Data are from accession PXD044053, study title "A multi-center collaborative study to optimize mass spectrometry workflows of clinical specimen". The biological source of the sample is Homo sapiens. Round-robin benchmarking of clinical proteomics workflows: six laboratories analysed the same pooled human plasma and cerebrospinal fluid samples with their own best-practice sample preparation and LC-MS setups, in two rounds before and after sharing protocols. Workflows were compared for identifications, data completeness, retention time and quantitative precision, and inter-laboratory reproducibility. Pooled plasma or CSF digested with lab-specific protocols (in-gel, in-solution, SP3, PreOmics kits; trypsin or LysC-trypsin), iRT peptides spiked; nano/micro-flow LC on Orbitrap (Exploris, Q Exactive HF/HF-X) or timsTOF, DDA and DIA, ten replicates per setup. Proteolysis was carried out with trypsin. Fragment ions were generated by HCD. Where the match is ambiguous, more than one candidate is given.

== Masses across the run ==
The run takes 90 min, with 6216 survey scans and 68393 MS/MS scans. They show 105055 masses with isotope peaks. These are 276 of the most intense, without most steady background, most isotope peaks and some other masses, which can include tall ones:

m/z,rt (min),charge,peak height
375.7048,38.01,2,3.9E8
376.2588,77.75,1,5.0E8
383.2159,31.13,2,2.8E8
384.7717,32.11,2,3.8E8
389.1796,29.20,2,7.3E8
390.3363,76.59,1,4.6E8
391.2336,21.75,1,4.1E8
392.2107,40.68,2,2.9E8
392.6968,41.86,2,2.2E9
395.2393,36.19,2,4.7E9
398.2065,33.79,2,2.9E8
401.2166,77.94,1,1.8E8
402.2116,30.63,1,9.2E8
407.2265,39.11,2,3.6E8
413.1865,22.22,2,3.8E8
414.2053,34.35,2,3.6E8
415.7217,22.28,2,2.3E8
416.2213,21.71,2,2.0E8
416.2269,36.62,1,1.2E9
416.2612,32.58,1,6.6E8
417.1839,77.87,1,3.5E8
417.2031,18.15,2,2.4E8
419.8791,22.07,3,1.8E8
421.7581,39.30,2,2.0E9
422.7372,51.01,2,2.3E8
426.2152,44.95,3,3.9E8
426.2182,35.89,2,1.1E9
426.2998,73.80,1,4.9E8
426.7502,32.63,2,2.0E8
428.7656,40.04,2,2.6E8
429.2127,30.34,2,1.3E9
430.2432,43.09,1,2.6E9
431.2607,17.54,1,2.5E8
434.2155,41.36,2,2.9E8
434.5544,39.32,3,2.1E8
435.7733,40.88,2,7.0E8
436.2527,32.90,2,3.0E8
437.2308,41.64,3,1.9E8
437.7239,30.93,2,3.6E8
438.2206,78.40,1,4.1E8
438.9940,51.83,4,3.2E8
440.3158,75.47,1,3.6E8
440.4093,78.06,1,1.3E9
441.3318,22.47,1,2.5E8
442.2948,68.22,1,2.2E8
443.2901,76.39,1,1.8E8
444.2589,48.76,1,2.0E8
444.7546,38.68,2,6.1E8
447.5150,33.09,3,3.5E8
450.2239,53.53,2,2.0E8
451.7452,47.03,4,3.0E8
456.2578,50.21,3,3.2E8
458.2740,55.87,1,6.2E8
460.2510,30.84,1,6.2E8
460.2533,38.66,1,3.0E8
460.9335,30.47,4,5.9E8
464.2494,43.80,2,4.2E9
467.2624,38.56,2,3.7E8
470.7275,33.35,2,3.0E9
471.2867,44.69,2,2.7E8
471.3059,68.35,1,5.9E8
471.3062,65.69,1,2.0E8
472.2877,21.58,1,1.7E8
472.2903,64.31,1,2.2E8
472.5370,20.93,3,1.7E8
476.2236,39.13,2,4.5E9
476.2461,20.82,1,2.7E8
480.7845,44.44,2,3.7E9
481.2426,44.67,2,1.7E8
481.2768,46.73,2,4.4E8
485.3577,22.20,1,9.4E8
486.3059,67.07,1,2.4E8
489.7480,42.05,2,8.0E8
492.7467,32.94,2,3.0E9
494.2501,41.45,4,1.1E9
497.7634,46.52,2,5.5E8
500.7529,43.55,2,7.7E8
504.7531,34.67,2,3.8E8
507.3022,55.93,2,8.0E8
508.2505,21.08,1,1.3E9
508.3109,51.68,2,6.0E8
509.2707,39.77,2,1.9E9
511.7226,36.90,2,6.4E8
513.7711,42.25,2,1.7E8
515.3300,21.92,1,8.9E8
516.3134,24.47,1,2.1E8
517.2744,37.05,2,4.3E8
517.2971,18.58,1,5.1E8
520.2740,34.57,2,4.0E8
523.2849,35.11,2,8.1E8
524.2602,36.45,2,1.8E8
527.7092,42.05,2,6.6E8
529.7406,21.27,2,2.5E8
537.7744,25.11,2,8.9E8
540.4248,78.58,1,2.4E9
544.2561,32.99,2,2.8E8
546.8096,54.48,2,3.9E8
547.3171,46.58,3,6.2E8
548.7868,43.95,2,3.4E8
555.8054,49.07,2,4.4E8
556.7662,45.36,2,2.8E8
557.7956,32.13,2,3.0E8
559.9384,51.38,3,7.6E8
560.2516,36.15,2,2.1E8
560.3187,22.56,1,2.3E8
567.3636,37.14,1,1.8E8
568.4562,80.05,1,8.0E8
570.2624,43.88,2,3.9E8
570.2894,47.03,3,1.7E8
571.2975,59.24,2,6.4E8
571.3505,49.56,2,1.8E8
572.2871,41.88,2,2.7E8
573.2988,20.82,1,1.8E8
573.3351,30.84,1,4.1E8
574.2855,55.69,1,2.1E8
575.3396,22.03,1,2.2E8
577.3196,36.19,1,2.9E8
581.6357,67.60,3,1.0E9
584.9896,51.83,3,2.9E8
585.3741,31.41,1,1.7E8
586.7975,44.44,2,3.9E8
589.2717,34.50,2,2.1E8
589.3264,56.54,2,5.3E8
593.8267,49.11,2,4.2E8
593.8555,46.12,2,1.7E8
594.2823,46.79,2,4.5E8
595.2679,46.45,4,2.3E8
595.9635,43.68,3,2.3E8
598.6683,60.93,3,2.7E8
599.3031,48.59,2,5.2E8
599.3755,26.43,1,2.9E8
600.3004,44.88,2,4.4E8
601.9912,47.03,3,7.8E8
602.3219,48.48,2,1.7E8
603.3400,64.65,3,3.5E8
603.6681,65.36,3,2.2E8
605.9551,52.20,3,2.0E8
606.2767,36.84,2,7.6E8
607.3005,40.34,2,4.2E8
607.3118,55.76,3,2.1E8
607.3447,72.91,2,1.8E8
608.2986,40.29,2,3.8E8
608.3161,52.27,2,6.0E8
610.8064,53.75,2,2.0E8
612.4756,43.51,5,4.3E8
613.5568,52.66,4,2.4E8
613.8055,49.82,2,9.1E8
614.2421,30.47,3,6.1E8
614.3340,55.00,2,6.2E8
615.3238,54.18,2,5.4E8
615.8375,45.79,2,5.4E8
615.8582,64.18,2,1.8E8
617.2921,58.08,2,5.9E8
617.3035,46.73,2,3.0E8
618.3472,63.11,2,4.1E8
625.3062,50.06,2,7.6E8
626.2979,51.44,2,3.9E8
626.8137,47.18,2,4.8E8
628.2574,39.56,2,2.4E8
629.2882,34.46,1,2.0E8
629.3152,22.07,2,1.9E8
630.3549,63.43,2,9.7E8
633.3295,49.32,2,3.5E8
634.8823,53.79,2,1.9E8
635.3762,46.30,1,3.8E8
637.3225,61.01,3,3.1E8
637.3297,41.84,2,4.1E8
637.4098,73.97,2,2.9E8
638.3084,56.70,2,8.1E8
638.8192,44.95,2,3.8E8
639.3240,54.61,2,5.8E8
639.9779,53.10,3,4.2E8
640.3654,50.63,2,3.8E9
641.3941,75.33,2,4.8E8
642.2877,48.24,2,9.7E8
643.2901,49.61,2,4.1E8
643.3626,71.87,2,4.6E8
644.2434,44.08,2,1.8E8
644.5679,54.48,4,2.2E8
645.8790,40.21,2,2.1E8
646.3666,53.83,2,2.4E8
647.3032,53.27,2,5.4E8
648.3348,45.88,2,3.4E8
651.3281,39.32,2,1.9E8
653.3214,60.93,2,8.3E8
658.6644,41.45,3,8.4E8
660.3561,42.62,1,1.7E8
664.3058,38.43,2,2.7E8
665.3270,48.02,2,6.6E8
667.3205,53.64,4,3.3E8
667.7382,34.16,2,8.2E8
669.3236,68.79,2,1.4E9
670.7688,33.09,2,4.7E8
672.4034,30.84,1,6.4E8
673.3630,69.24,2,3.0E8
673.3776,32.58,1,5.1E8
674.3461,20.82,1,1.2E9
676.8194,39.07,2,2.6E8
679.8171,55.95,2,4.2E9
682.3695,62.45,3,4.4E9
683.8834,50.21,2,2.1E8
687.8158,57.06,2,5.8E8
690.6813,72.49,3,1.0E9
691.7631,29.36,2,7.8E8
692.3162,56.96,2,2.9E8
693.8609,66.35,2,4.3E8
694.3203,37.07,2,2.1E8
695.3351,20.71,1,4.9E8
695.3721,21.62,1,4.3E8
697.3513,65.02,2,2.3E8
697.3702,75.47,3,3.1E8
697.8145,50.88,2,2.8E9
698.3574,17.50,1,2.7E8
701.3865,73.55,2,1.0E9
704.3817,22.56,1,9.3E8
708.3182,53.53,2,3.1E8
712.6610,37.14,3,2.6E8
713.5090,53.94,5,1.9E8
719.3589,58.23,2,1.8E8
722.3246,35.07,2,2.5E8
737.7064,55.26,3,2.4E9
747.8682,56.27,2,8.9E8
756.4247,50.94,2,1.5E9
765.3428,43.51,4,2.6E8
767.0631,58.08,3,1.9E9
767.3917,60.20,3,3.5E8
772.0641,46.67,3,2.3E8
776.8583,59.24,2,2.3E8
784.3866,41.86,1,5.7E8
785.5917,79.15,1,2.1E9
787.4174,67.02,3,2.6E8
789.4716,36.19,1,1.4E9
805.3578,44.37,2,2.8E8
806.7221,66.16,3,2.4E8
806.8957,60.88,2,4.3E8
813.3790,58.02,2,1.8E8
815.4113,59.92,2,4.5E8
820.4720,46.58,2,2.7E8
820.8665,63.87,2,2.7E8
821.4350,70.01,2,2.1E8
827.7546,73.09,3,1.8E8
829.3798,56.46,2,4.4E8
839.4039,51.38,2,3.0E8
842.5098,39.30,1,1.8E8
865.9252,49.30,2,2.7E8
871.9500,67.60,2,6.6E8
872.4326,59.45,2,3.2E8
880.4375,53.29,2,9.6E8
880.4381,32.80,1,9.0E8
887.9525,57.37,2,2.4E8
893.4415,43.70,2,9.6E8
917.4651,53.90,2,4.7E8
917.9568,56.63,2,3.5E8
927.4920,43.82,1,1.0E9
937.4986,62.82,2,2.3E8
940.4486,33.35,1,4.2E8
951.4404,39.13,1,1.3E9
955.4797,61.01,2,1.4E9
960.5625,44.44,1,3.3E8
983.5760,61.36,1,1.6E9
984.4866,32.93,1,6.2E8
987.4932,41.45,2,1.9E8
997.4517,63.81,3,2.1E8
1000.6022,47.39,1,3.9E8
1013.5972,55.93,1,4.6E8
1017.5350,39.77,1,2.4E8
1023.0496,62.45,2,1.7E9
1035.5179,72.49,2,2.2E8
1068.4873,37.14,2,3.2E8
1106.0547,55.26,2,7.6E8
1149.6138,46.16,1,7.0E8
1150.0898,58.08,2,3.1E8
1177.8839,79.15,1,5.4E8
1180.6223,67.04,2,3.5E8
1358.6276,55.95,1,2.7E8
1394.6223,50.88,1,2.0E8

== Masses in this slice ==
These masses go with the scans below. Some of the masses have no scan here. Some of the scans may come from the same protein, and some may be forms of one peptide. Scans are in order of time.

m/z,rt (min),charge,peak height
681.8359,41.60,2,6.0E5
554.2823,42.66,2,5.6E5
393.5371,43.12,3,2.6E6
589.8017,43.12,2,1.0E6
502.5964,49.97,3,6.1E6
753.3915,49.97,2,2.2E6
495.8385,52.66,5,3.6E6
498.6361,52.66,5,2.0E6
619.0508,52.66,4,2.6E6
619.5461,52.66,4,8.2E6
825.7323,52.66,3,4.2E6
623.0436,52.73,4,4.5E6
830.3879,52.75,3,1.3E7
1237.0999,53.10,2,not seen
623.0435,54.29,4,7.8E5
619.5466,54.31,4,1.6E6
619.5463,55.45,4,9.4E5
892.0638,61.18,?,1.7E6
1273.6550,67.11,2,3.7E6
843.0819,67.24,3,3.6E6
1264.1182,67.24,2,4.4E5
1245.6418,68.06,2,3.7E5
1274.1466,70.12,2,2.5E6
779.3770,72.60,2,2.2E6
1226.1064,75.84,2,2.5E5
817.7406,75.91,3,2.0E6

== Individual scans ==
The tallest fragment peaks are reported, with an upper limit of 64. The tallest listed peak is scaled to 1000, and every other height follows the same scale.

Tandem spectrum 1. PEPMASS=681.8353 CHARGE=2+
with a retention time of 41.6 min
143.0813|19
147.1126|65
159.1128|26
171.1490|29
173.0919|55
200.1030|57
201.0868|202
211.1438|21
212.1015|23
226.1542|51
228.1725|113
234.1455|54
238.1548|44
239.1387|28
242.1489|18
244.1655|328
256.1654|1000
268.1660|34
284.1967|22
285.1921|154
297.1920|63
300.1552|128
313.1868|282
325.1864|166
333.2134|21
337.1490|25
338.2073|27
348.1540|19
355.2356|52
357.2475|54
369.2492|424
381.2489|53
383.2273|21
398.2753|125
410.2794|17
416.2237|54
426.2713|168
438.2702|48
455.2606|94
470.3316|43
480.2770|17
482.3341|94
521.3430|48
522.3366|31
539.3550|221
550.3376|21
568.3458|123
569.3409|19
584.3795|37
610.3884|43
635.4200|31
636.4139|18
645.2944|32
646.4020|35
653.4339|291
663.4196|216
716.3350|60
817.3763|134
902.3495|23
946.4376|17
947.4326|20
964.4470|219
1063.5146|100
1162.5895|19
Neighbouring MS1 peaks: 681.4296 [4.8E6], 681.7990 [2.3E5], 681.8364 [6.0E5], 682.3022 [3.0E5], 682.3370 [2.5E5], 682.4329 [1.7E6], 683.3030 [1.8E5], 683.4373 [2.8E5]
Annotation: a2 173.0919 | b2 201.0868 | b3 300.1552 | y4 416.2237 | y6 645.2944 | y7 716.3350 | y8 817.3763 | y9-H2O 946.4376 | y9-H2O 13C 947.4326 | y9 964.4470 | y10 1063.5146 | y11 1162.5895
Candidate peptides:
1. AEVVFTANDSGPR - 0.99

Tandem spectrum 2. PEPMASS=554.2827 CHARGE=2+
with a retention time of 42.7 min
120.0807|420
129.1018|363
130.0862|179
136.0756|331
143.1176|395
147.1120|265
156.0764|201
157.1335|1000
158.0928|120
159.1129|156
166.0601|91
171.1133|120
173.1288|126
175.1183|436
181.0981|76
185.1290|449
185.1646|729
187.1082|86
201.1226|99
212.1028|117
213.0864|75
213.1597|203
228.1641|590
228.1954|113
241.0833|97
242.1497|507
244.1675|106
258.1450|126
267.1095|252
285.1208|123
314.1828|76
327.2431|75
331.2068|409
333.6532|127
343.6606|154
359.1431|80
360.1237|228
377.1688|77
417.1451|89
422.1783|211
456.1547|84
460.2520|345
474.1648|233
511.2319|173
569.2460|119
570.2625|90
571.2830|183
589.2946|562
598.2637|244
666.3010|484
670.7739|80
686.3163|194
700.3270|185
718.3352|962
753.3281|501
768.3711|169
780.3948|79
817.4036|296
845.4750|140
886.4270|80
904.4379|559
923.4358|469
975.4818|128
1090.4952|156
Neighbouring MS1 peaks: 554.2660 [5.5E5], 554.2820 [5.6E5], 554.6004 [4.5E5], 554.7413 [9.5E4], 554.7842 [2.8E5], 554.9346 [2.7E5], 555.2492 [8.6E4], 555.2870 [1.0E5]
Annotation: imm F 120.0807 | y1 156.0764 | a2 157.1335 | b2 185.1290 | b3 242.1497 | int. GIS 258.1450 | y2-H2O 267.1095 | y2 285.1208 | y5²⁺ 333.6532 | y6²⁺ 377.1688 | y3 422.1783 | int. PFHE 511.2319 | y4 569.2460 | y5 666.3010 | y6 753.3281 | y8 923.4358
Candidate peptides:
1. ALGISPFHEH - 0.99

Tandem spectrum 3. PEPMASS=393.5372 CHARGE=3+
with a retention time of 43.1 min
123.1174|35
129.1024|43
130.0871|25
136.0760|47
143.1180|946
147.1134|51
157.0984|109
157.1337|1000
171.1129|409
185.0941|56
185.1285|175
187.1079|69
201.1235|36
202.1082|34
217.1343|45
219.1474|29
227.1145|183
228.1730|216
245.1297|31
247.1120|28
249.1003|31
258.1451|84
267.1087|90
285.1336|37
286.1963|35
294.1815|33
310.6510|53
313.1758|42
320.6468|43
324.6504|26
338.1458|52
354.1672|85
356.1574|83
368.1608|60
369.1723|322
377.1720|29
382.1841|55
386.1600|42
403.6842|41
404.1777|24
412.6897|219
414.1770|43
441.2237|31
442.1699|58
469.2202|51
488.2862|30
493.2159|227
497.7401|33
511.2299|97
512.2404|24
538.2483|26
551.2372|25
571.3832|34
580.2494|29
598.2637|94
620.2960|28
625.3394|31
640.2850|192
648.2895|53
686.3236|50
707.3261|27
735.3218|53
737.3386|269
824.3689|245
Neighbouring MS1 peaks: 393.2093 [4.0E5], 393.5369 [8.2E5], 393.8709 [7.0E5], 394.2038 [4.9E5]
Compared with scan 2, this peptide measures about 71.04 Da heavier. Shared peaks include that scan's b2. Shifted by that mass: scan 2's y1 to 227.1145 (y2 here), y2 to 356.1574 (y3 here), y3 to 493.2159 (y4 here), y4 to 640.2850 (y5 here), y5 to 737.3386 (y6 here).
Annotation: int. LG-CO 143.1180 | int. SP-CO 157.0984 | a2 157.1337 | int. LG 171.1129 | int. SP 185.0941 | b2 185.1285 | int. IS 201.1235 | int. PF-CO 217.1343 | y2 227.1145 | int. PF 245.1297 | y4²⁺ 247.1120 | int. HE-H2O 249.1003 | int. GIS 258.1451 | int. HE 267.1087 | int. FH 285.1336 | y5²⁺ 320.6468 | y3-H2O 338.1458 | y3 356.1574 | y6²⁺ 369.1723 | y7-H2O²⁺ 403.6842 | y7²⁺ 412.6897 | int. FHE 414.1770 | int. SPFH 469.2202 | y4 493.2159 | y9²⁺ 497.7401 | int. PFHE 511.2299 | int. FHEH 551.2372 | y5 640.2850 | int. PFHEH 648.2895 | y6 737.3386 | y7 824.3689
Candidate peptides:
1. ALGISPFHEHA - 0.99

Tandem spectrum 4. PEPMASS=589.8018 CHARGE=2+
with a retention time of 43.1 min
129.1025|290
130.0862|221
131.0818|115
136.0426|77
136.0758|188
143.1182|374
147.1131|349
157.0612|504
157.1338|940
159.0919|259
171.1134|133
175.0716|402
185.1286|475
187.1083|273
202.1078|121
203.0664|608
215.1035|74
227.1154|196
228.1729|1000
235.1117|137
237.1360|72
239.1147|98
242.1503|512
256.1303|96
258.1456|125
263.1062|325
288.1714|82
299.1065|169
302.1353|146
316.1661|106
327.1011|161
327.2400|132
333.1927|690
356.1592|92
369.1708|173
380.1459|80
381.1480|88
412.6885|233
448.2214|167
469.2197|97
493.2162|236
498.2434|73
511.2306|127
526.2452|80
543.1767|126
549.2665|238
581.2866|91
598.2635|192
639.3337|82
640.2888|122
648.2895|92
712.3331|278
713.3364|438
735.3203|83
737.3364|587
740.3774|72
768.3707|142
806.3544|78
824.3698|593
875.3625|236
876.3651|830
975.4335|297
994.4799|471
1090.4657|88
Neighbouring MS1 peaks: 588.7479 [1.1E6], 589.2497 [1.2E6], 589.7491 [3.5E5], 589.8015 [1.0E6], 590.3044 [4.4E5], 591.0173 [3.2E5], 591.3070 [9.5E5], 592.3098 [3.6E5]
The same neutral mass as scan 3, at another charge and at about the same time. Recurring here: scan 3's y2, y3, y4, y5, y6, y6²⁺, y7 and y7²⁺.
Annotation: a2 157.1338 | b2 185.1286 | y2 227.1154 | b3 242.1503 | int. GIS 258.1456 | y3 356.1592 | y6²⁺ 369.1708 | y7²⁺ 412.6885 | int. SPFH 469.2197 | y4 493.2162 | int. PFHE 511.2306 | precursor-NH3²⁺ 581.2866 | y5 640.2888 | int. PFHEH 648.2895 | y6 737.3364 | y7-H2O 806.3544 | y7 824.3698 | y9 994.4799
Candidate peptides:
1. ALGISPFHEHA - 0.99

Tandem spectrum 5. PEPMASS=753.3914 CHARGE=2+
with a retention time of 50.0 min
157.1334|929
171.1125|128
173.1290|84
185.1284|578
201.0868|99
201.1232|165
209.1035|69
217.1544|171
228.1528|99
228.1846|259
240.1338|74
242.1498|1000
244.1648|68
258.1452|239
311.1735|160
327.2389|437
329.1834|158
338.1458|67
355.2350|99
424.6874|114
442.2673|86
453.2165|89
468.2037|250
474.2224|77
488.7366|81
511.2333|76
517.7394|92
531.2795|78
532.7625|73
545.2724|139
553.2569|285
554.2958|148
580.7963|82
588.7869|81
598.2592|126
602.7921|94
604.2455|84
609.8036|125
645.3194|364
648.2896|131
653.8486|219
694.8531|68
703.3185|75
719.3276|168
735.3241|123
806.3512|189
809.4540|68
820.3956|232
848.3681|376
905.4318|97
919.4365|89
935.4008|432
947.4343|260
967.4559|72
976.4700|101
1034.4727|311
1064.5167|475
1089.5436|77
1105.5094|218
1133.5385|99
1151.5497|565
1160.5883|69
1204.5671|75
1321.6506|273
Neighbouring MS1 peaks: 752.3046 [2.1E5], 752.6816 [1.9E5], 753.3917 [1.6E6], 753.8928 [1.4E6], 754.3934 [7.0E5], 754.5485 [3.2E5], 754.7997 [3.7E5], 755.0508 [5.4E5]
Against scan 3, this peptide measures about 327.18 Da heavier. Recurring here: that scan's b2. Shifted by that mass, divided by the ion's charge: that scan's y2 to 554.2958 (y5 here), y4 to 820.3956 (y7 here), y5 to 967.4559 (y8 here), y6 to 1064.5167 (y9 here), y6²⁺ to 532.7625 (y9²⁺ here).
Annotation: a2 157.1334 | int. LG 171.1125 | int. IS-CO 173.1290 | b2 185.1284 | int. AE 201.0868 | int. IS 201.1232 | int. HA 209.1035 | y2 217.1544 | int. GIS-H2O 240.1338 | b3 242.1498 | int. GIS 258.1452 | a4 327.2389 | int. EHA 338.1458 | b4 355.2350 | b5 442.2673 | int. PFHE 511.2333 | y9²⁺ 532.7625 | b10²⁺ 545.2724 | y5 554.2958 | b11²⁺ 580.7963 | b12²⁺ 645.3194 | int. PFHEH 648.2896 | b13²⁺ 694.8531 | int. PFHEHA 719.3276 | y7 820.3956 | y8 967.4559 | y9 1064.5167 | b10 1089.5436 | y10-H2O 1133.5385 | y10 1151.5497 | b11 1160.5883 | y12 1321.6506
Candidate peptides:
1. ALGISPFHEHAEVV - 0.99

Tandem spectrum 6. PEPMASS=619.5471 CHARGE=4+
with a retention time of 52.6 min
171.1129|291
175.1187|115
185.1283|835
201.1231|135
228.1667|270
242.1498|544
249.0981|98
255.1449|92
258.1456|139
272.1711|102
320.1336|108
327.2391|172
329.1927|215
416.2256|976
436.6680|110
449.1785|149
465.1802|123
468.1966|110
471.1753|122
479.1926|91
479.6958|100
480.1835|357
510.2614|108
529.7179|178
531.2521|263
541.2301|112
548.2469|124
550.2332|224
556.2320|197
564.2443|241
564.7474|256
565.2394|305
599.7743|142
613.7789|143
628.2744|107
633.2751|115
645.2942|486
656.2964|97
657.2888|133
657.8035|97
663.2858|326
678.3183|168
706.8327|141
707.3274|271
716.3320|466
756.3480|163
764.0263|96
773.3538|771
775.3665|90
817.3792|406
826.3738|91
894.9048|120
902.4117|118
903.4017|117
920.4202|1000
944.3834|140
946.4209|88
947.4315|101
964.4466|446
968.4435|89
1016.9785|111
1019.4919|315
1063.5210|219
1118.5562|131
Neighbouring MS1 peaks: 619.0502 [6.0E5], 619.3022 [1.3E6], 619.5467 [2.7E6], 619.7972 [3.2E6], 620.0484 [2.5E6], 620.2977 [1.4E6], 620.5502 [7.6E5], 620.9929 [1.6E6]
Compared with scan 1, the neutral mass is about 1112.50 Da heavier. The peaks in common include that scan's y4, y6, y7, y8, y9 and y10.
Annotation: y1 175.1187 | b2 185.1283 | b3 242.1498 | y2-NH3 255.1449 | int. GIS 258.1456 | y2 272.1711 | y3 329.1927 | y4 416.2256 | y5 531.2521 | y6-NH3 628.2744 | y6 645.2942 | b13²⁺ 706.8327 | y7 716.3320 | y8 817.3792 | y9 964.4466 | y10 1063.5210
Candidate peptides:
1. ALGISPFHEHAEVVFTANDSGPR with an aluminium ion in place of three protons (+23.958 Da); the site is not settled - 0.90

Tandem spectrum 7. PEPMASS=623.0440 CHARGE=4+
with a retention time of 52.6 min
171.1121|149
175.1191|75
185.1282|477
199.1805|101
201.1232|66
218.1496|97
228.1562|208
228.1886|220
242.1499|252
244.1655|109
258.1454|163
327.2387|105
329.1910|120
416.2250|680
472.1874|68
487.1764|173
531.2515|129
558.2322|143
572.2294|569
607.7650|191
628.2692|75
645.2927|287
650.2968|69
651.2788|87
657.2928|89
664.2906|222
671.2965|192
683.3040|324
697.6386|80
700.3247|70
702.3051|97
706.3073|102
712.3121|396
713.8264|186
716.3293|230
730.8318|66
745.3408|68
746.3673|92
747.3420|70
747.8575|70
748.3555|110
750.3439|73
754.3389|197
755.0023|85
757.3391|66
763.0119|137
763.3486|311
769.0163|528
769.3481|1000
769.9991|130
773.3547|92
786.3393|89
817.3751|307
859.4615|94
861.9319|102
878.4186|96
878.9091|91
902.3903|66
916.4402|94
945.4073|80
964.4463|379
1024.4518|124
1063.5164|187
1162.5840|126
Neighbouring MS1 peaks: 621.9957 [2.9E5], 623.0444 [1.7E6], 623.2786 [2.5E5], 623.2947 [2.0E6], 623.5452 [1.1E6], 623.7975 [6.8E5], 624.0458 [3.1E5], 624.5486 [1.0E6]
Against scan 6, this peptide measures about 13.99 Da heavier. Recurring here: scan 6's y3, y4, y5, y6, y7, y8, y9 and y10. Moved by the same mass, divided by the ion's charge: that scan's b13²⁺ to 713.8264.
Annotation: int. LG 171.1121 | y1 175.1191 | b2 185.1282 | int. IS 201.1232 | b3 242.1499 | int. GIS 258.1454 | y3 329.1910 | y4 416.2250 | y5 531.2515 | y6-NH3 628.2692 | y6 645.2927 | b12²⁺ 664.2906 | y18³⁺ 683.3040 | y19³⁺ 712.3121 | b13²⁺ 713.8264 | y7 716.3293 | y21³⁺ 769.0163 | y21³⁺ 13C 769.3481 | y8 817.3751 | b16-H2O²⁺ 878.4186 | y16²⁺ 902.3903 | y9 964.4463 | y18²⁺ 1024.4518 | y10 1063.5164 | y11 1162.5840
Candidate peptides:
1. ALGISPFHEHAEVVFTANDSGPR and a calcium ion in place of two protons (+37.947 Da), position not fixed by the fragments - 0.90

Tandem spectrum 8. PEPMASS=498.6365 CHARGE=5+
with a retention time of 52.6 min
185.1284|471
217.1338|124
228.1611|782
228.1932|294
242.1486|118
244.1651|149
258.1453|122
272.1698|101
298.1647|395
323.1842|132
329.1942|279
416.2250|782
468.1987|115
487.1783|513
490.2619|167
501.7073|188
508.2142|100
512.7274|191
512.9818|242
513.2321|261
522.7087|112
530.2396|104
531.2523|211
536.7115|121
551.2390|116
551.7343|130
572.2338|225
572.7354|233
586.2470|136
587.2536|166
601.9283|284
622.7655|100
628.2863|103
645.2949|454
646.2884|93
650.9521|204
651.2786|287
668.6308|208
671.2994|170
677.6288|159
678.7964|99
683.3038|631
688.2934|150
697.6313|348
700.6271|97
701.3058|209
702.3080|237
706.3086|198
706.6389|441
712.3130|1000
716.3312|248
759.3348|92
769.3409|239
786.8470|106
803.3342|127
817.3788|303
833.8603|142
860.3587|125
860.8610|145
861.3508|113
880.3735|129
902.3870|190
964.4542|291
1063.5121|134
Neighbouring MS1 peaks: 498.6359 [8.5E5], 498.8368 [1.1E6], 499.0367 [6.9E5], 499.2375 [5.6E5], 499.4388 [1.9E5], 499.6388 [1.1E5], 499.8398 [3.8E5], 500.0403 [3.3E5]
The same neutral mass as scan 7, at another charge and at about the same time. Shared peaks include scan 7's y6, y7, y8, y9, y10, y16²⁺, y18³⁺ and y19³⁺.
Annotation: b2 185.1284 | b3 242.1486 | int. GIS 258.1453 | y2 272.1698 | y3 329.1942 | y4 416.2250 | y14³⁺ 513.2321 | y5 531.2523 | int. FHEH 551.2390 | y16³⁺ 601.9283 | y6 645.2949 | y17³⁺ 650.9521 | y18³⁺ 683.3038 | y19³⁺ 712.3130 | y7 716.3312 | y14²⁺ 769.3409 | y8 817.3788 | y15²⁺ 833.8603 | y16²⁺ 902.3870 | y9 964.4542 | y10 1063.5121
Candidate peptides:
1. ALGISPFHEHAEVVFTANDSGPR with a calcium ion in place of two protons (+37.947 Da); the site is not settled - 0.90

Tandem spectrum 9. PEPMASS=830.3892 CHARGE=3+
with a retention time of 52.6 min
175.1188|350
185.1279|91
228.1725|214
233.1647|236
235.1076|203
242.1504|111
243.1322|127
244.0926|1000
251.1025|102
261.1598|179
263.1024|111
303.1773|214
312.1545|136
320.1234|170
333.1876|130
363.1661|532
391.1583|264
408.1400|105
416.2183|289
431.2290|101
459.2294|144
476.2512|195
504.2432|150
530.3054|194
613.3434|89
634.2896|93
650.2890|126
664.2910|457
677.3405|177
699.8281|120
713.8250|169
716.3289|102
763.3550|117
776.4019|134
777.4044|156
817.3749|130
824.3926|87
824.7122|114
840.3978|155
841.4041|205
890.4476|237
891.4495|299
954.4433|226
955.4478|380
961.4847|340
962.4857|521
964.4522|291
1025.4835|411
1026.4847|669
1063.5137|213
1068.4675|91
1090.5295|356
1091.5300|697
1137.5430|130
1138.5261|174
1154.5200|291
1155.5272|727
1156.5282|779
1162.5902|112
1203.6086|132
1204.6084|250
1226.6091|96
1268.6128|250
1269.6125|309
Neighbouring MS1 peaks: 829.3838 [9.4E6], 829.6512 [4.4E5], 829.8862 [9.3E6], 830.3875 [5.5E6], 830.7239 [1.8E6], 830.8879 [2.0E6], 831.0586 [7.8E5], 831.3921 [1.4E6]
Annotation: y1 175.1188 | b2 185.1279 | b3 242.1504 | y4 416.2183 | b12²⁺ 664.2910 | b13²⁺ 713.8250 | y7 716.3289 | b14²⁺ 763.3550 | y8 817.3749 | precursor-H2O³⁺ 824.3926 | precursor-NH3³⁺ 824.7122 | y9 964.4522 | y10 1063.5137 | y11 1162.5902
Candidate peptides:
1. ALGISPFHEHAEVVFTANDSGPR with a calcium ion in place of two protons (+37.947 Da); the site is not settled - 0.40
2. none of these - 0.60

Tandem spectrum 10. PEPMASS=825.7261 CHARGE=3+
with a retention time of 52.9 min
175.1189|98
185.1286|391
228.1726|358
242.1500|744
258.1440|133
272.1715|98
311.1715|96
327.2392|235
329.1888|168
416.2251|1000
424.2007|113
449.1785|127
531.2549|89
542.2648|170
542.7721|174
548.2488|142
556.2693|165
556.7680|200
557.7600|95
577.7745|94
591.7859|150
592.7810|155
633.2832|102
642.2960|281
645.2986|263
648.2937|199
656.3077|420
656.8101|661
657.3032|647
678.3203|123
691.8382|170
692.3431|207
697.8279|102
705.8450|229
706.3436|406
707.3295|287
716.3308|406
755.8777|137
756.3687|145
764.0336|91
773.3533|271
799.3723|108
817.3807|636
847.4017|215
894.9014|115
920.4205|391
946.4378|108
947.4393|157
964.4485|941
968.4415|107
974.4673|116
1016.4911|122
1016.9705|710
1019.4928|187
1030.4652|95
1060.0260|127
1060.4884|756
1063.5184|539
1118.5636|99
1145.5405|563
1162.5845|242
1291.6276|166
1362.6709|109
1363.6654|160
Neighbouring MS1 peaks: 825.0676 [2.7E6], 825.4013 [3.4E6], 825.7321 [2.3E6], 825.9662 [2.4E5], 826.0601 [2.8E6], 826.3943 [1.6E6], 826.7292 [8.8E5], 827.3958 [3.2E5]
Annotation: -
Candidate peptides: unidentified

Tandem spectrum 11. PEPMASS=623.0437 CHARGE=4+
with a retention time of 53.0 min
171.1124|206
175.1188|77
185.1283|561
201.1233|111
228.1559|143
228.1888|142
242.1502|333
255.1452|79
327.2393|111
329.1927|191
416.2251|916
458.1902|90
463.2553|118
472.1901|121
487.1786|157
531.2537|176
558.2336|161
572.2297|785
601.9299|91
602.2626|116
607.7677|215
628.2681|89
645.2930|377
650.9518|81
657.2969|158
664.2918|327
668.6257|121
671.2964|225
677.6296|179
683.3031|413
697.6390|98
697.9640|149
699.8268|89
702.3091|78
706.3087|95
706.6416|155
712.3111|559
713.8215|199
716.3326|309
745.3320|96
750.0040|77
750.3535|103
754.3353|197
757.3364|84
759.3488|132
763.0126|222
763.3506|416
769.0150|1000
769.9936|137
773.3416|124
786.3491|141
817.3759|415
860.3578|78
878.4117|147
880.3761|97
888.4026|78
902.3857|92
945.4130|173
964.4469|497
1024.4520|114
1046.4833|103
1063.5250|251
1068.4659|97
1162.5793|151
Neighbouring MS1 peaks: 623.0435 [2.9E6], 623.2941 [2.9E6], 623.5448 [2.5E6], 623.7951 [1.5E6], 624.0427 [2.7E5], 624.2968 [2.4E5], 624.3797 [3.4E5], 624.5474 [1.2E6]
Same neutral mass as scan 8, in a different charge state and at about the same time. A modification may sit on another residue here, which would move the fragments between the two sites. Recurring here: that scan's y8, y9, y10, y16²⁺, y16³⁺, y17³⁺, y18³⁺ and y19³⁺.
Annotation: int. LG 171.1124 | y1 175.1188 | b2 185.1283 | int. IS 201.1233 | b3 242.1502 | y2-NH3 255.1452 | y3 329.1927 | y4 416.2251 | y5 531.2537 | y16³⁺ 601.9299 | y16³⁺ 13C 602.2626 | y6-NH3 628.2681 | y6 645.2930 | y17³⁺ 650.9518 | b12²⁺ 664.2918 | y18³⁺ 683.3031 | y19³⁺ 712.3111 | b13²⁺ 713.8215 | y7 716.3326 | y20³⁺ 750.0040 | y14²⁺ 750.3535 | b14²⁺ 763.3506 | y21³⁺ 769.0150 | y8 817.3759 | b16-H2O²⁺ 878.4117 | y16²⁺ 902.3857 | y9 964.4469 | y18²⁺ 1024.4520 | y10-NH3 1046.4833 | y10 1063.5250 | y11 1162.5793
Candidate peptides:
1. ALGISPFHEHAEVVFTANDSGPR plus a calcium ion in place of two protons (+37.947 Da), site not determined - 0.90

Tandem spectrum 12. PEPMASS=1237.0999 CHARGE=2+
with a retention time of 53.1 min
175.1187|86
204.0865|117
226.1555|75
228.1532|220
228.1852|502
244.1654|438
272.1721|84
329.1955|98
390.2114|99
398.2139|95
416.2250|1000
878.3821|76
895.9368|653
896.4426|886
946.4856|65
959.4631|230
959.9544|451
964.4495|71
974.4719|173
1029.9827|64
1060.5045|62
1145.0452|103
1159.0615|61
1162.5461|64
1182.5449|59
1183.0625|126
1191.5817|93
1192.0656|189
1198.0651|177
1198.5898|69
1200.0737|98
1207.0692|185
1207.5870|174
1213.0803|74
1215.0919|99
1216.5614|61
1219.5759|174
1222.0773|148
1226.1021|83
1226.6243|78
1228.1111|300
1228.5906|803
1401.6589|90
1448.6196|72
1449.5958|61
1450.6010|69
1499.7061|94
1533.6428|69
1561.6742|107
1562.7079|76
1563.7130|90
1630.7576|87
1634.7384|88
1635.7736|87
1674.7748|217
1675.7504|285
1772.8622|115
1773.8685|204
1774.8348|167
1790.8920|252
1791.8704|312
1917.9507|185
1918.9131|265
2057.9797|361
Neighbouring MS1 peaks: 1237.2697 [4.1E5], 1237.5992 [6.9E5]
Annotation: y1 175.1187 | y2 272.1721 | y3 329.1955 | y4-H2O 398.2139 | y4 416.2250 | y9 964.4495 | b9 974.4719 | y21²⁺ 1145.0452 | b11 1182.5449 | precursor-H2O²⁺ 1228.1111 | precursor-NH3²⁺ 1228.5906 | y14 1499.7061 | b19 2057.9797
Candidate peptides:
1. ALGISPFHEHAEVVFTANDSGPR + a sodium ion in place of a proton (+21.982 Da) (site open) - 0.40
2. none of these - 0.60

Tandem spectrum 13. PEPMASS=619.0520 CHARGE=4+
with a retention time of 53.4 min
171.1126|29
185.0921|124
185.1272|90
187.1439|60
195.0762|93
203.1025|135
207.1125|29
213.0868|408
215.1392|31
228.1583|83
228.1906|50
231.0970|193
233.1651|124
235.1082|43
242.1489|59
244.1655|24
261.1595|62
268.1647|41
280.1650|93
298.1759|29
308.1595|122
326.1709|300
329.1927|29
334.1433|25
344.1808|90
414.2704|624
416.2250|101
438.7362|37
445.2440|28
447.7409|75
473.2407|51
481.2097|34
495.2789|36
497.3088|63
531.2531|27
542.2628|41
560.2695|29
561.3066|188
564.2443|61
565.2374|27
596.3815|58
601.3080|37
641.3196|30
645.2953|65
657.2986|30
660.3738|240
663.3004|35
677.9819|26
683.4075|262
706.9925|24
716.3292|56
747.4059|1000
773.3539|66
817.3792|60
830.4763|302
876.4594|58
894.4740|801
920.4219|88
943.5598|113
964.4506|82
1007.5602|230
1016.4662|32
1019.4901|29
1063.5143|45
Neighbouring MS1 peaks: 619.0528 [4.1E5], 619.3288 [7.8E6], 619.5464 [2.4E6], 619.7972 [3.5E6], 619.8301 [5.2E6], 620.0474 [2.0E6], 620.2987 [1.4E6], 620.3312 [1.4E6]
Annotation: b2 185.1272 | b3 242.1489 | y3 329.1927 | y4 416.2250 | y5 531.2531 | y6 645.2953 | y12²⁺ 657.2986 | y18³⁺ 677.9819 | y19³⁺ 706.9925 | y7 716.3292 | y8 817.3792 | y9 964.4506 | y18²⁺ 1016.4662 | y10 1063.5143
Candidate peptides:
1. ALGISPFHEHAEVVFTANDSGPR + a sodium ion in place of a proton (+21.982 Da) (site open) - 0.40
2. none of these - 0.60

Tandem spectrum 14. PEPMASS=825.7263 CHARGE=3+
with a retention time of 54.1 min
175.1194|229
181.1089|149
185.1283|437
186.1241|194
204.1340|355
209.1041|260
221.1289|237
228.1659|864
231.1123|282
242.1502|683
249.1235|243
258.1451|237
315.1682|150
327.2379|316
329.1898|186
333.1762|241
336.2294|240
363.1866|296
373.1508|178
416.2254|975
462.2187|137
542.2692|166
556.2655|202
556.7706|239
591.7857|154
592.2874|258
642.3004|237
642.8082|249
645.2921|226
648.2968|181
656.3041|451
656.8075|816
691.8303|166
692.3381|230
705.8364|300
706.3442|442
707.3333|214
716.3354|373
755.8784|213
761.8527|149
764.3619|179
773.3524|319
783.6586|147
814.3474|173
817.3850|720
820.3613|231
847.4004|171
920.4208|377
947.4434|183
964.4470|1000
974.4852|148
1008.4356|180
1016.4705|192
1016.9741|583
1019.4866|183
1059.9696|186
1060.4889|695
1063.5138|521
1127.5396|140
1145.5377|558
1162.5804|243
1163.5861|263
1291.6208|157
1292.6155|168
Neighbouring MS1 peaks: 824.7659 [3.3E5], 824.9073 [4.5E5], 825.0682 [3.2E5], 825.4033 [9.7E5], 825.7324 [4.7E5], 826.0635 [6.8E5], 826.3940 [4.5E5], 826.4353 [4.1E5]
The same neutral mass as scan 6, at another charge, but 2 min later. A modification may sit on another residue here, which would move the fragments between the two sites. The peaks in common include scan 6's y1, y3, y4, y6, y7, y8, y9 and y10.
Annotation: y1 175.1194 | b2 185.1283 | b3 242.1502 | int. GIS 258.1451 | y3 329.1898 | y4 416.2254 | y6 645.2921 | b12-H2O²⁺ 648.2968 | y7 716.3354 | y8 817.3850 | y9 964.4470 | y18-H2O²⁺ 1008.4356 | y10 1063.5138 | y11-NH3 1145.5377 | y11 1162.5804 | y11 13C 1163.5861 | y12 1291.6208 | y12 13C 1292.6155
Candidate peptides:
1. ALGISPFHEHAEVVFTANDSGPR + an aluminium ion in place of three protons (+23.958 Da) (site open) - 0.90

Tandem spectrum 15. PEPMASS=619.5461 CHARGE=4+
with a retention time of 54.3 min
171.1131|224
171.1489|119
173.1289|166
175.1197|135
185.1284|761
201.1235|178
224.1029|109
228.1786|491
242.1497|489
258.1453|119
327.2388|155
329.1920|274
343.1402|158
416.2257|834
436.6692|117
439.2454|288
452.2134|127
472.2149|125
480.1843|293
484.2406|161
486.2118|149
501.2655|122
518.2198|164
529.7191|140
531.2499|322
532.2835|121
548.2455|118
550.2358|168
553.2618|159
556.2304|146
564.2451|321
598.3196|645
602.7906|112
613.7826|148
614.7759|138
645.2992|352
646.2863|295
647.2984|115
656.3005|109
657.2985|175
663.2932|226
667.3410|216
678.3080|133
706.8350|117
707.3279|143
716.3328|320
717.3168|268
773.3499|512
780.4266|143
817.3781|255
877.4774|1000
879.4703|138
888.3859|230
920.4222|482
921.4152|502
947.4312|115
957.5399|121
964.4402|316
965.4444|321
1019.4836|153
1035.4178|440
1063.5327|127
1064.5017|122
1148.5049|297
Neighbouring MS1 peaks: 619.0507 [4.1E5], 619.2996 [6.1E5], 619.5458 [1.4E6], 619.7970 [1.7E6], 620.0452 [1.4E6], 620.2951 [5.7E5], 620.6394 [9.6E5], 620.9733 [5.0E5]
Same neutral mass as scan 14, in a different charge state and at about the same time. The peaks in common include scan 14's y1, y3, y4, y6, y7, y8, y9 and y10.
Annotation: y1 175.1197 | b2 185.1284 | b3 242.1497 | int. GIS 258.1453 | y3 329.1920 | y4 416.2257 | y5 531.2499 | b10-H2O²⁺ 548.2455 | y6 645.2992 | y17³⁺ 646.2863 | b12²⁺ 657.2985 | b13²⁺ 706.8350 | y7 716.3328 | y8 817.3781 | y9-NH3 947.4312 | y9 964.4402 | y9 13C 965.4444 | y10 1063.5327
Candidate peptides:
1. ALGISPFHEHAEVVFTANDSGPR with an aluminium ion in place of three protons (+23.958 Da); the site is not settled - 0.90

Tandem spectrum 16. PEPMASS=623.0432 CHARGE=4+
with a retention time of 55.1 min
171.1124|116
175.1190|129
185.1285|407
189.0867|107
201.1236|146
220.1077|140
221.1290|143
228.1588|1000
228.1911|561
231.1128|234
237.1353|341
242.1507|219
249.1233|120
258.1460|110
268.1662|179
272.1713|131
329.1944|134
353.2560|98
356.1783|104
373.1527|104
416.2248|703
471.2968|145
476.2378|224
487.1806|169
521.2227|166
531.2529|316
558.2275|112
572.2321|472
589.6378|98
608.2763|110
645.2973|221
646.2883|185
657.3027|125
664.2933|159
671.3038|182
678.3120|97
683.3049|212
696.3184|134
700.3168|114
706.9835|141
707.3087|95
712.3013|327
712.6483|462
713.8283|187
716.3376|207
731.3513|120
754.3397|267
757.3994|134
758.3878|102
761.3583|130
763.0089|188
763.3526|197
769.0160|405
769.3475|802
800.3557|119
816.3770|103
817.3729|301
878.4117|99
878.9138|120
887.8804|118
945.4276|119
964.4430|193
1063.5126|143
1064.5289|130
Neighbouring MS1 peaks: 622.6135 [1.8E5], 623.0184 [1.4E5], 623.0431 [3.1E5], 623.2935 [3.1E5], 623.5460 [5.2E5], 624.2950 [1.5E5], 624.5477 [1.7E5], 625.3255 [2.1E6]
The same precursor as scan 11, but 2 min later. A modification may sit on another residue here, which would move the fragments between the two sites. The peaks in common include that scan's y6, y7, y8, y9, y10, y18³⁺, y19³⁺ and y21³⁺.
Annotation: int. LG 171.1124 | y1 175.1190 | b2 185.1285 | int. IS 201.1236 | int. FT-CO 221.1290 | int. FT-H2O 231.1128 | b3 242.1507 | int. FT 249.1233 | int. GIS 258.1460 | y2 272.1713 | y3 329.1944 | y4 416.2248 | y5 531.2529 | y6 645.2973 | b12²⁺ 664.2933 | y18³⁺ 683.3049 | y19³⁺ 712.3013 | b13²⁺ 713.8283 | y7 716.3376 | b14²⁺ 763.3526 | y21³⁺ 769.0160 | y14²⁺ 769.3475 | y8-NH3 800.3557 | y8 817.3729 | b16-H2O²⁺ 878.4117 | b16-H2O²⁺ 13C 878.9138 | y9 964.4430 | y10 1063.5126
Candidate peptides:
1. ALGISPFHEHAEVVFTANDSGPR with a calcium ion in place of two protons (+37.947 Da); the site is not settled - 0.90

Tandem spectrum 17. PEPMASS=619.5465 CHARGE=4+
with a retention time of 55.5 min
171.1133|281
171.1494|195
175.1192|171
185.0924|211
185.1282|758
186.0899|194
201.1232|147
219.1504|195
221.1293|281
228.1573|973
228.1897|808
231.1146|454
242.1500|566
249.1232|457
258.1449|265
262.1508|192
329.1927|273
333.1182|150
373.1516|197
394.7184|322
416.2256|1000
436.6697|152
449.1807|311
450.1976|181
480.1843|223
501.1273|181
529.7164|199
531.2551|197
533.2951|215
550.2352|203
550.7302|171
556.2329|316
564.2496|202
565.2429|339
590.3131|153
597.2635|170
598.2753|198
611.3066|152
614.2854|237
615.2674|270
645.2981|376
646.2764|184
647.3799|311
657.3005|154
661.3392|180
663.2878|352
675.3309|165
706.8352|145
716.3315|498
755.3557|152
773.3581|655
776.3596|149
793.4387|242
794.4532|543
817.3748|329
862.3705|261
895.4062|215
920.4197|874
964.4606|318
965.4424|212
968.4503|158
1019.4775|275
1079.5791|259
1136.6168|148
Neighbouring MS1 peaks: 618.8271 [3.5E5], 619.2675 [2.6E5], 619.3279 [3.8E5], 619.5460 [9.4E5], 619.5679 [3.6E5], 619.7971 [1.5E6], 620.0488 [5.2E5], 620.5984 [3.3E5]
The same neutral mass as scan 14, in a different charge state. The peaks in common include that scan's b3, y1, y3, y4, y6, y7, y8 and y9.
Annotation: y1 175.1192 | b2 185.1282 | b3 242.1500 | int. GIS 258.1449 | y3 329.1927 | y4 416.2256 | y5 531.2551 | y16³⁺ 597.2635 | y6 645.2981 | y17³⁺ 646.2764 | b12²⁺ 657.3005 | b13²⁺ 706.8352 | y7 716.3315 | y8 817.3748 | y16²⁺ 895.4062 | y9 964.4606
Candidate peptides:
1. ALGISPFHEHAEVVFTANDSGPR with an aluminium ion in place of three protons (+23.958 Da) (unlocalised) - 0.90

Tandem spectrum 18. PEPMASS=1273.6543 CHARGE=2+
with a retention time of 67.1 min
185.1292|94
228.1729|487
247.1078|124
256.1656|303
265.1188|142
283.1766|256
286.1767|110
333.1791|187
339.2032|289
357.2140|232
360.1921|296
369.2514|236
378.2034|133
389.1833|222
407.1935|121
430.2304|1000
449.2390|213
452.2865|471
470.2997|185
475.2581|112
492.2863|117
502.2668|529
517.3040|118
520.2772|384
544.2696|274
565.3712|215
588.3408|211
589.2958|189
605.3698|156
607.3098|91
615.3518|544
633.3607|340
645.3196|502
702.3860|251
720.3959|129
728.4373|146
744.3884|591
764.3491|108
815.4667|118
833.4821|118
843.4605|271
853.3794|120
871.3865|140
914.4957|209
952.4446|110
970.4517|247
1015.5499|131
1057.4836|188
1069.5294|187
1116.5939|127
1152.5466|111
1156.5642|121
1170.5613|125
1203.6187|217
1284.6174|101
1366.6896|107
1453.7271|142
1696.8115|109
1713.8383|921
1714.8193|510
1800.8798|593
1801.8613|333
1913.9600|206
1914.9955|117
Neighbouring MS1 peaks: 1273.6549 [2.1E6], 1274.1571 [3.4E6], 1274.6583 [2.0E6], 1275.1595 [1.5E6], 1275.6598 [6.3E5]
Annotation: int. IA 185.1292 | b2-H2O 247.1078 | int. IAA 256.1656 | b2 265.1188 | int. PK[Carbamidomethyl] 283.1766 | int. TIA 286.1767 | y2 333.1791 | int. TIAA 357.2140 | b3-H2O 360.1921 | int. IAAL 369.2514 | b3 378.2034 | y3 430.2304 | b4 449.2390 | a5 492.2863 | b5-H2O 502.2668 | b5 520.2772 | y4 544.2696 | a6 605.3698 | b6-H2O 615.3518 | b6 633.3607 | y5 645.3196 | b7-H2O 728.4373 | y6 744.3884 | b8-H2O 815.4667 | b8 833.4821 | y7 843.4605 | y8 914.4957 | y9 1015.5499 | y10 1116.5939 | y11 1203.6187 | y12 1366.6896 | y13 1453.7271 | y15-NH3 1696.8115 | y15 1713.8383 | y16 1800.8798 | y17 1913.9600
Candidate peptides:
1. YTIAALLSPYSYSTTAVVTNPK[Carbamidomethyl]E - 0.75
2. none of these - 0.25

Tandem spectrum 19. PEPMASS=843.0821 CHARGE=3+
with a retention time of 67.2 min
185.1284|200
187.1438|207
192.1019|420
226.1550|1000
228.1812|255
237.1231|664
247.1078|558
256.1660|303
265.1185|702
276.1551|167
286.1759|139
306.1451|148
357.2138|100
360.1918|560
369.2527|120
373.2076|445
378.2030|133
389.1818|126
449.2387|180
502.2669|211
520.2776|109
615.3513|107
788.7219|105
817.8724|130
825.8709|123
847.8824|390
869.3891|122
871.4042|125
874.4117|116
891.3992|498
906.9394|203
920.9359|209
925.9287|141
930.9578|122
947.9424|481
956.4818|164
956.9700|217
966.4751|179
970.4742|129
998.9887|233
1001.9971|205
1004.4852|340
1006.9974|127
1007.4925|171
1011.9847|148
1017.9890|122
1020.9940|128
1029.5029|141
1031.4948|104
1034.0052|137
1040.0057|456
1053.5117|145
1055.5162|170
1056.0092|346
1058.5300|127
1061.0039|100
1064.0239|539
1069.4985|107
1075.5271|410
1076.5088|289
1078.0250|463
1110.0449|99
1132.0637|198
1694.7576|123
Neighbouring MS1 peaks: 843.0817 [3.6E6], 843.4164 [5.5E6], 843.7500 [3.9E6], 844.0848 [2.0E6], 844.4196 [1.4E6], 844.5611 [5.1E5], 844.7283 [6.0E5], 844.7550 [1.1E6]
Annotation: -
Candidate peptides: no peptide assigned

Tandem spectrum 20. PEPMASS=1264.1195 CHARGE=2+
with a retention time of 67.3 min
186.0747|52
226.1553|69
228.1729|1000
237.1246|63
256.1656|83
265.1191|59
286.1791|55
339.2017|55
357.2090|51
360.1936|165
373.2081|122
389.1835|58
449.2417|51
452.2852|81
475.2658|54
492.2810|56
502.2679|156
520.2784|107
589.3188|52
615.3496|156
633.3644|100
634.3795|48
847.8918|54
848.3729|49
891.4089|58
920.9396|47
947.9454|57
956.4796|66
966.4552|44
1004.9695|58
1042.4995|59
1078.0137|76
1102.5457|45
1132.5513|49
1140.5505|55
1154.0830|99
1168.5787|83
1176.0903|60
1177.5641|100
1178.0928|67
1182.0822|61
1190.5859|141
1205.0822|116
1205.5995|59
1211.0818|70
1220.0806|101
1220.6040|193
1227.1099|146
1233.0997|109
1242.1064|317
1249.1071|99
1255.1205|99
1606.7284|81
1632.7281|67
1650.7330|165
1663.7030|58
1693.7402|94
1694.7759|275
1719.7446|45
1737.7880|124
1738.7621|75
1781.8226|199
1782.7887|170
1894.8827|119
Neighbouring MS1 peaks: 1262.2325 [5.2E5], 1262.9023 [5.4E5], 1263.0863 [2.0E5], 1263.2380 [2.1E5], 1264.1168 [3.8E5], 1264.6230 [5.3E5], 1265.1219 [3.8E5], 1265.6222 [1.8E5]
Annotation: -
Candidate peptides: no confident match

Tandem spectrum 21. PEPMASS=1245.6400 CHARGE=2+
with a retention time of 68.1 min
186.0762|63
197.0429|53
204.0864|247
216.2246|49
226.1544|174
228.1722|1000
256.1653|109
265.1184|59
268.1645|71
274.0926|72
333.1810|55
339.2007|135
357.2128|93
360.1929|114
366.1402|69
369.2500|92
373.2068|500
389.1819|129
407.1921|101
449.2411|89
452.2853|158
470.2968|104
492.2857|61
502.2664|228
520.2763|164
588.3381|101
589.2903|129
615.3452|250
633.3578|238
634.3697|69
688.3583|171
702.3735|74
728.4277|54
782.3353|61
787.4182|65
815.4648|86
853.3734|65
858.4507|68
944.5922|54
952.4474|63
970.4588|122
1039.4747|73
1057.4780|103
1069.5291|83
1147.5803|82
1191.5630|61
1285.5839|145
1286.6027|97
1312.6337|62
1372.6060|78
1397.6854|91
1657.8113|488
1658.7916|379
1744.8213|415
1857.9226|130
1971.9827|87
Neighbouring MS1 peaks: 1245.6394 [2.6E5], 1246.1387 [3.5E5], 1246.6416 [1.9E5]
Annotation: int. PK 226.1544 | int. IAA 256.1653 | b2 265.1184 | int. TIAA 357.2128 | b3-H2O 360.1929 | int. IAAL 369.2500 | y3 373.2068 | b4 449.2411 | b5-H2O 502.2664 | b5 520.2763 | y5 589.2903 | b6-H2O 615.3452 | b6 633.3578 | y6 688.3583 | b7-H2O 728.4277 | y7 787.4182 | b8-H2O 815.4648 | y8 858.4507 | y11 1147.5803 | y13 1397.6854 | y15 1657.8113 | y16 1744.8213 | y17 1857.9226
Candidate peptides:
1. YTIAALLSPYSYSTTAVVTN[Deamidated]PKE - 0.98

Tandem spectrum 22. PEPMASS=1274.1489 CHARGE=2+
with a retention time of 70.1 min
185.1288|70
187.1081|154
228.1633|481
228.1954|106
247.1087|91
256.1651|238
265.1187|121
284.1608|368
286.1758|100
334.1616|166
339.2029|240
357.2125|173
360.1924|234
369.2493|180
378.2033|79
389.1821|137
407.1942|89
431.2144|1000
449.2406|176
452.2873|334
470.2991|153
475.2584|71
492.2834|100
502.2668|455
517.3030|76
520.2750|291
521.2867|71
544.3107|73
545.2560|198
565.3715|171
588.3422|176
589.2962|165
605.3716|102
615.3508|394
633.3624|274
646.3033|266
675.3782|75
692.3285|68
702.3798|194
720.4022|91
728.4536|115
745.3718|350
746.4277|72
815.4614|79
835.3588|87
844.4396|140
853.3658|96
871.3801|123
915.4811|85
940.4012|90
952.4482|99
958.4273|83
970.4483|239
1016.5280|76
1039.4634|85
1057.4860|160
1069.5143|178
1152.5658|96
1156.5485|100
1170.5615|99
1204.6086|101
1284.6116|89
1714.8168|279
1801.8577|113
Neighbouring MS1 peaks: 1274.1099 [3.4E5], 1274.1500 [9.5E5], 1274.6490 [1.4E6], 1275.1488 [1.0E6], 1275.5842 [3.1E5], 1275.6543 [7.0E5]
Compared with scan 21, this peptide measures about 57.02 Da heavier. The peaks in common include scan 21's b2, b4, b5 and b6. Moved by the same mass: that scan's y5 to 646.3033, y6 to 745.3718, y7 to 844.4396, y8 to 915.4811, y11 to 1204.6086.
Annotation: int. IA 185.1288 | b2-H2O 247.1087 | int. IAA 256.1651 | b2 265.1187 | int. PK[Carboxymethyl] 284.1608 | int. TIA 286.1758 | y2 334.1616 | int. TIAA 357.2125 | b3-H2O 360.1924 | int. IAAL 369.2493 | b3 378.2033 | y3 431.2144 | b4 449.2406 | a5 492.2834 | b5-H2O 502.2668 | b5 520.2750 | y4 545.2560 | b6-H2O 615.3508 | b6 633.3624 | y5 646.3033 | y6 745.3718 | b8-H2O 815.4614 | y7 844.4396 | y8 915.4811 | y9 1016.5280 | y11 1204.6086 | y15 1714.8168 | y16 1801.8577
Candidate peptides:
1. YTIAALLSPYSYSTTAVVTNPK[Carboxymethyl]E - 0.75
2. none of these - 0.25

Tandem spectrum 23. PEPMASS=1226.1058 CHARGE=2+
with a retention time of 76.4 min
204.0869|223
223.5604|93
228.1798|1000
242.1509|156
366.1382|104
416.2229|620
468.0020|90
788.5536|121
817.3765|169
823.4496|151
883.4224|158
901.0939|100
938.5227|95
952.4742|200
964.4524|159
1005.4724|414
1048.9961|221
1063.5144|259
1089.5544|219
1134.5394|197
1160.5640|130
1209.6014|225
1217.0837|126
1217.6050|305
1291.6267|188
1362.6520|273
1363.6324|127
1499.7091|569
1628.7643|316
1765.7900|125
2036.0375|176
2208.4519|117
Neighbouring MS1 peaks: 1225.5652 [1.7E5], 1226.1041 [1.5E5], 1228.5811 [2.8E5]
Relative to scan 15, the neutral mass is about 23.96 Da lighter. Recurring here: scan 15's b3, y4, y8, y9 and y10.
Annotation: b3 242.1509 | y4 416.2229 | y8 817.3765 | b8 823.4496 | y16²⁺ 883.4224 | b9 952.4742 | y9 964.4524 | y18²⁺ 1005.4724 | y19²⁺ 1048.9961 | y10 1063.5144 | b10 1089.5544 | b11 1160.5640 | precursor-H2O²⁺ 1217.0837 | precursor-NH3²⁺ 1217.6050 | y12 1291.6267 | y13 1362.6520 | y14 1499.7091 | y15 1628.7643 | y16 1765.7900
Candidate peptides:
1. ALGISPFHEHAEVVFTANDSGPR - 0.99

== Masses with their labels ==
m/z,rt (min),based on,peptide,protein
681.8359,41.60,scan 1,AEVVFTANDSGPR,TTR
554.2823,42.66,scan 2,ALGISPFHEH,TTR
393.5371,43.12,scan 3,ALGISPFHEHA,TTR
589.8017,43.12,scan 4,ALGISPFHEHA,TTR
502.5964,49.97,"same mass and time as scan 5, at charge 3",ALGISPFHEHAEVV,TTR
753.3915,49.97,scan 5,ALGISPFHEHAEVV,TTR
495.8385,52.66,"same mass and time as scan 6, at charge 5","ALGISPFHEHAEVVFTANDSGPR plus an aluminium ion in place of three protons (+23.958 Da), site not determined",TTR
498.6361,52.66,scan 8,ALGISPFHEHAEVVFTANDSGPR with a calcium ion in place of two protons (+37.947 Da); the site is not settled,TTR
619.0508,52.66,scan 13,ALGISPFHEHAEVVFTANDSGPR with a sodium ion in place of a proton (+21.982 Da) (unlocalised) (only a guess),"TTR, if the peptide is right"
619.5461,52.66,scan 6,ALGISPFHEHAEVVFTANDSGPR with an aluminium ion in place of three protons (+23.958 Da); the site is not settled,TTR
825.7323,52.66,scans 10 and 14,"ALGISPFHEHAEVVFTANDSGPR, carrying an aluminium ion in place of three protons (+23.958 Da) at an undetermined site",TTR
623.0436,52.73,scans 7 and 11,ALGISPFHEHAEVVFTANDSGPR + a calcium ion in place of two protons (+37.947 Da) (site open),TTR
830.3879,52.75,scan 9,ALGISPFHEHAEVVFTANDSGPR with a calcium ion in place of two protons (+37.947 Da); the site is not settled (only a guess),"TTR, if the peptide is right"
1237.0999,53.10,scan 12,ALGISPFHEHAEVVFTANDSGPR + a sodium ion in place of a proton (+21.982 Da) (site open) (only a guess),"TTR, if the peptide is right"
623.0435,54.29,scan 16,ALGISPFHEHAEVVFTANDSGPR with a calcium ion in place of two protons (+37.947 Da) (unlocalised),TTR
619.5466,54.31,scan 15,ALGISPFHEHAEVVFTANDSGPR with an aluminium ion in place of three protons (+23.958 Da) (unlocalised),TTR
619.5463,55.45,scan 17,"ALGISPFHEHAEVVFTANDSGPR plus an aluminium ion in place of three protons (+23.958 Da), site not determined",TTR
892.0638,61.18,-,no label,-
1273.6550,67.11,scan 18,YTIAALLSPYSYSTTAVVTNPK[Carbamidomethyl]E (uncertain),"TTR, if the peptide is right"
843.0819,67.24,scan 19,no label,-
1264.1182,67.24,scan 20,no label,-
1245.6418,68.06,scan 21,YTIAALLSPYSYSTTAVVTN[Deamidated]PKE,TTR
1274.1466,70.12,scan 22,YTIAALLSPYSYSTTAVVTNPK[Carboxymethyl]E (uncertain),"TTR, if the peptide is right"
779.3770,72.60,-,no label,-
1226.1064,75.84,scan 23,ALGISPFHEHAEVVFTANDSGPR,TTR
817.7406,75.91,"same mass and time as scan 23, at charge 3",ALGISPFHEHAEVVFTANDSGPR,TTR

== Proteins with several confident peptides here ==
- Scans 1, 2, 3, 4, 5, 6, 7, 8, 11, 14, 15, 16, 17, 21 and 23: 6 peptides of Transthyretin (TTR, P02766). These scans cover residues 101-123 and 125-147 of its 147 residues. Scans 9, 12, 13, 18 and 22 may belong here too.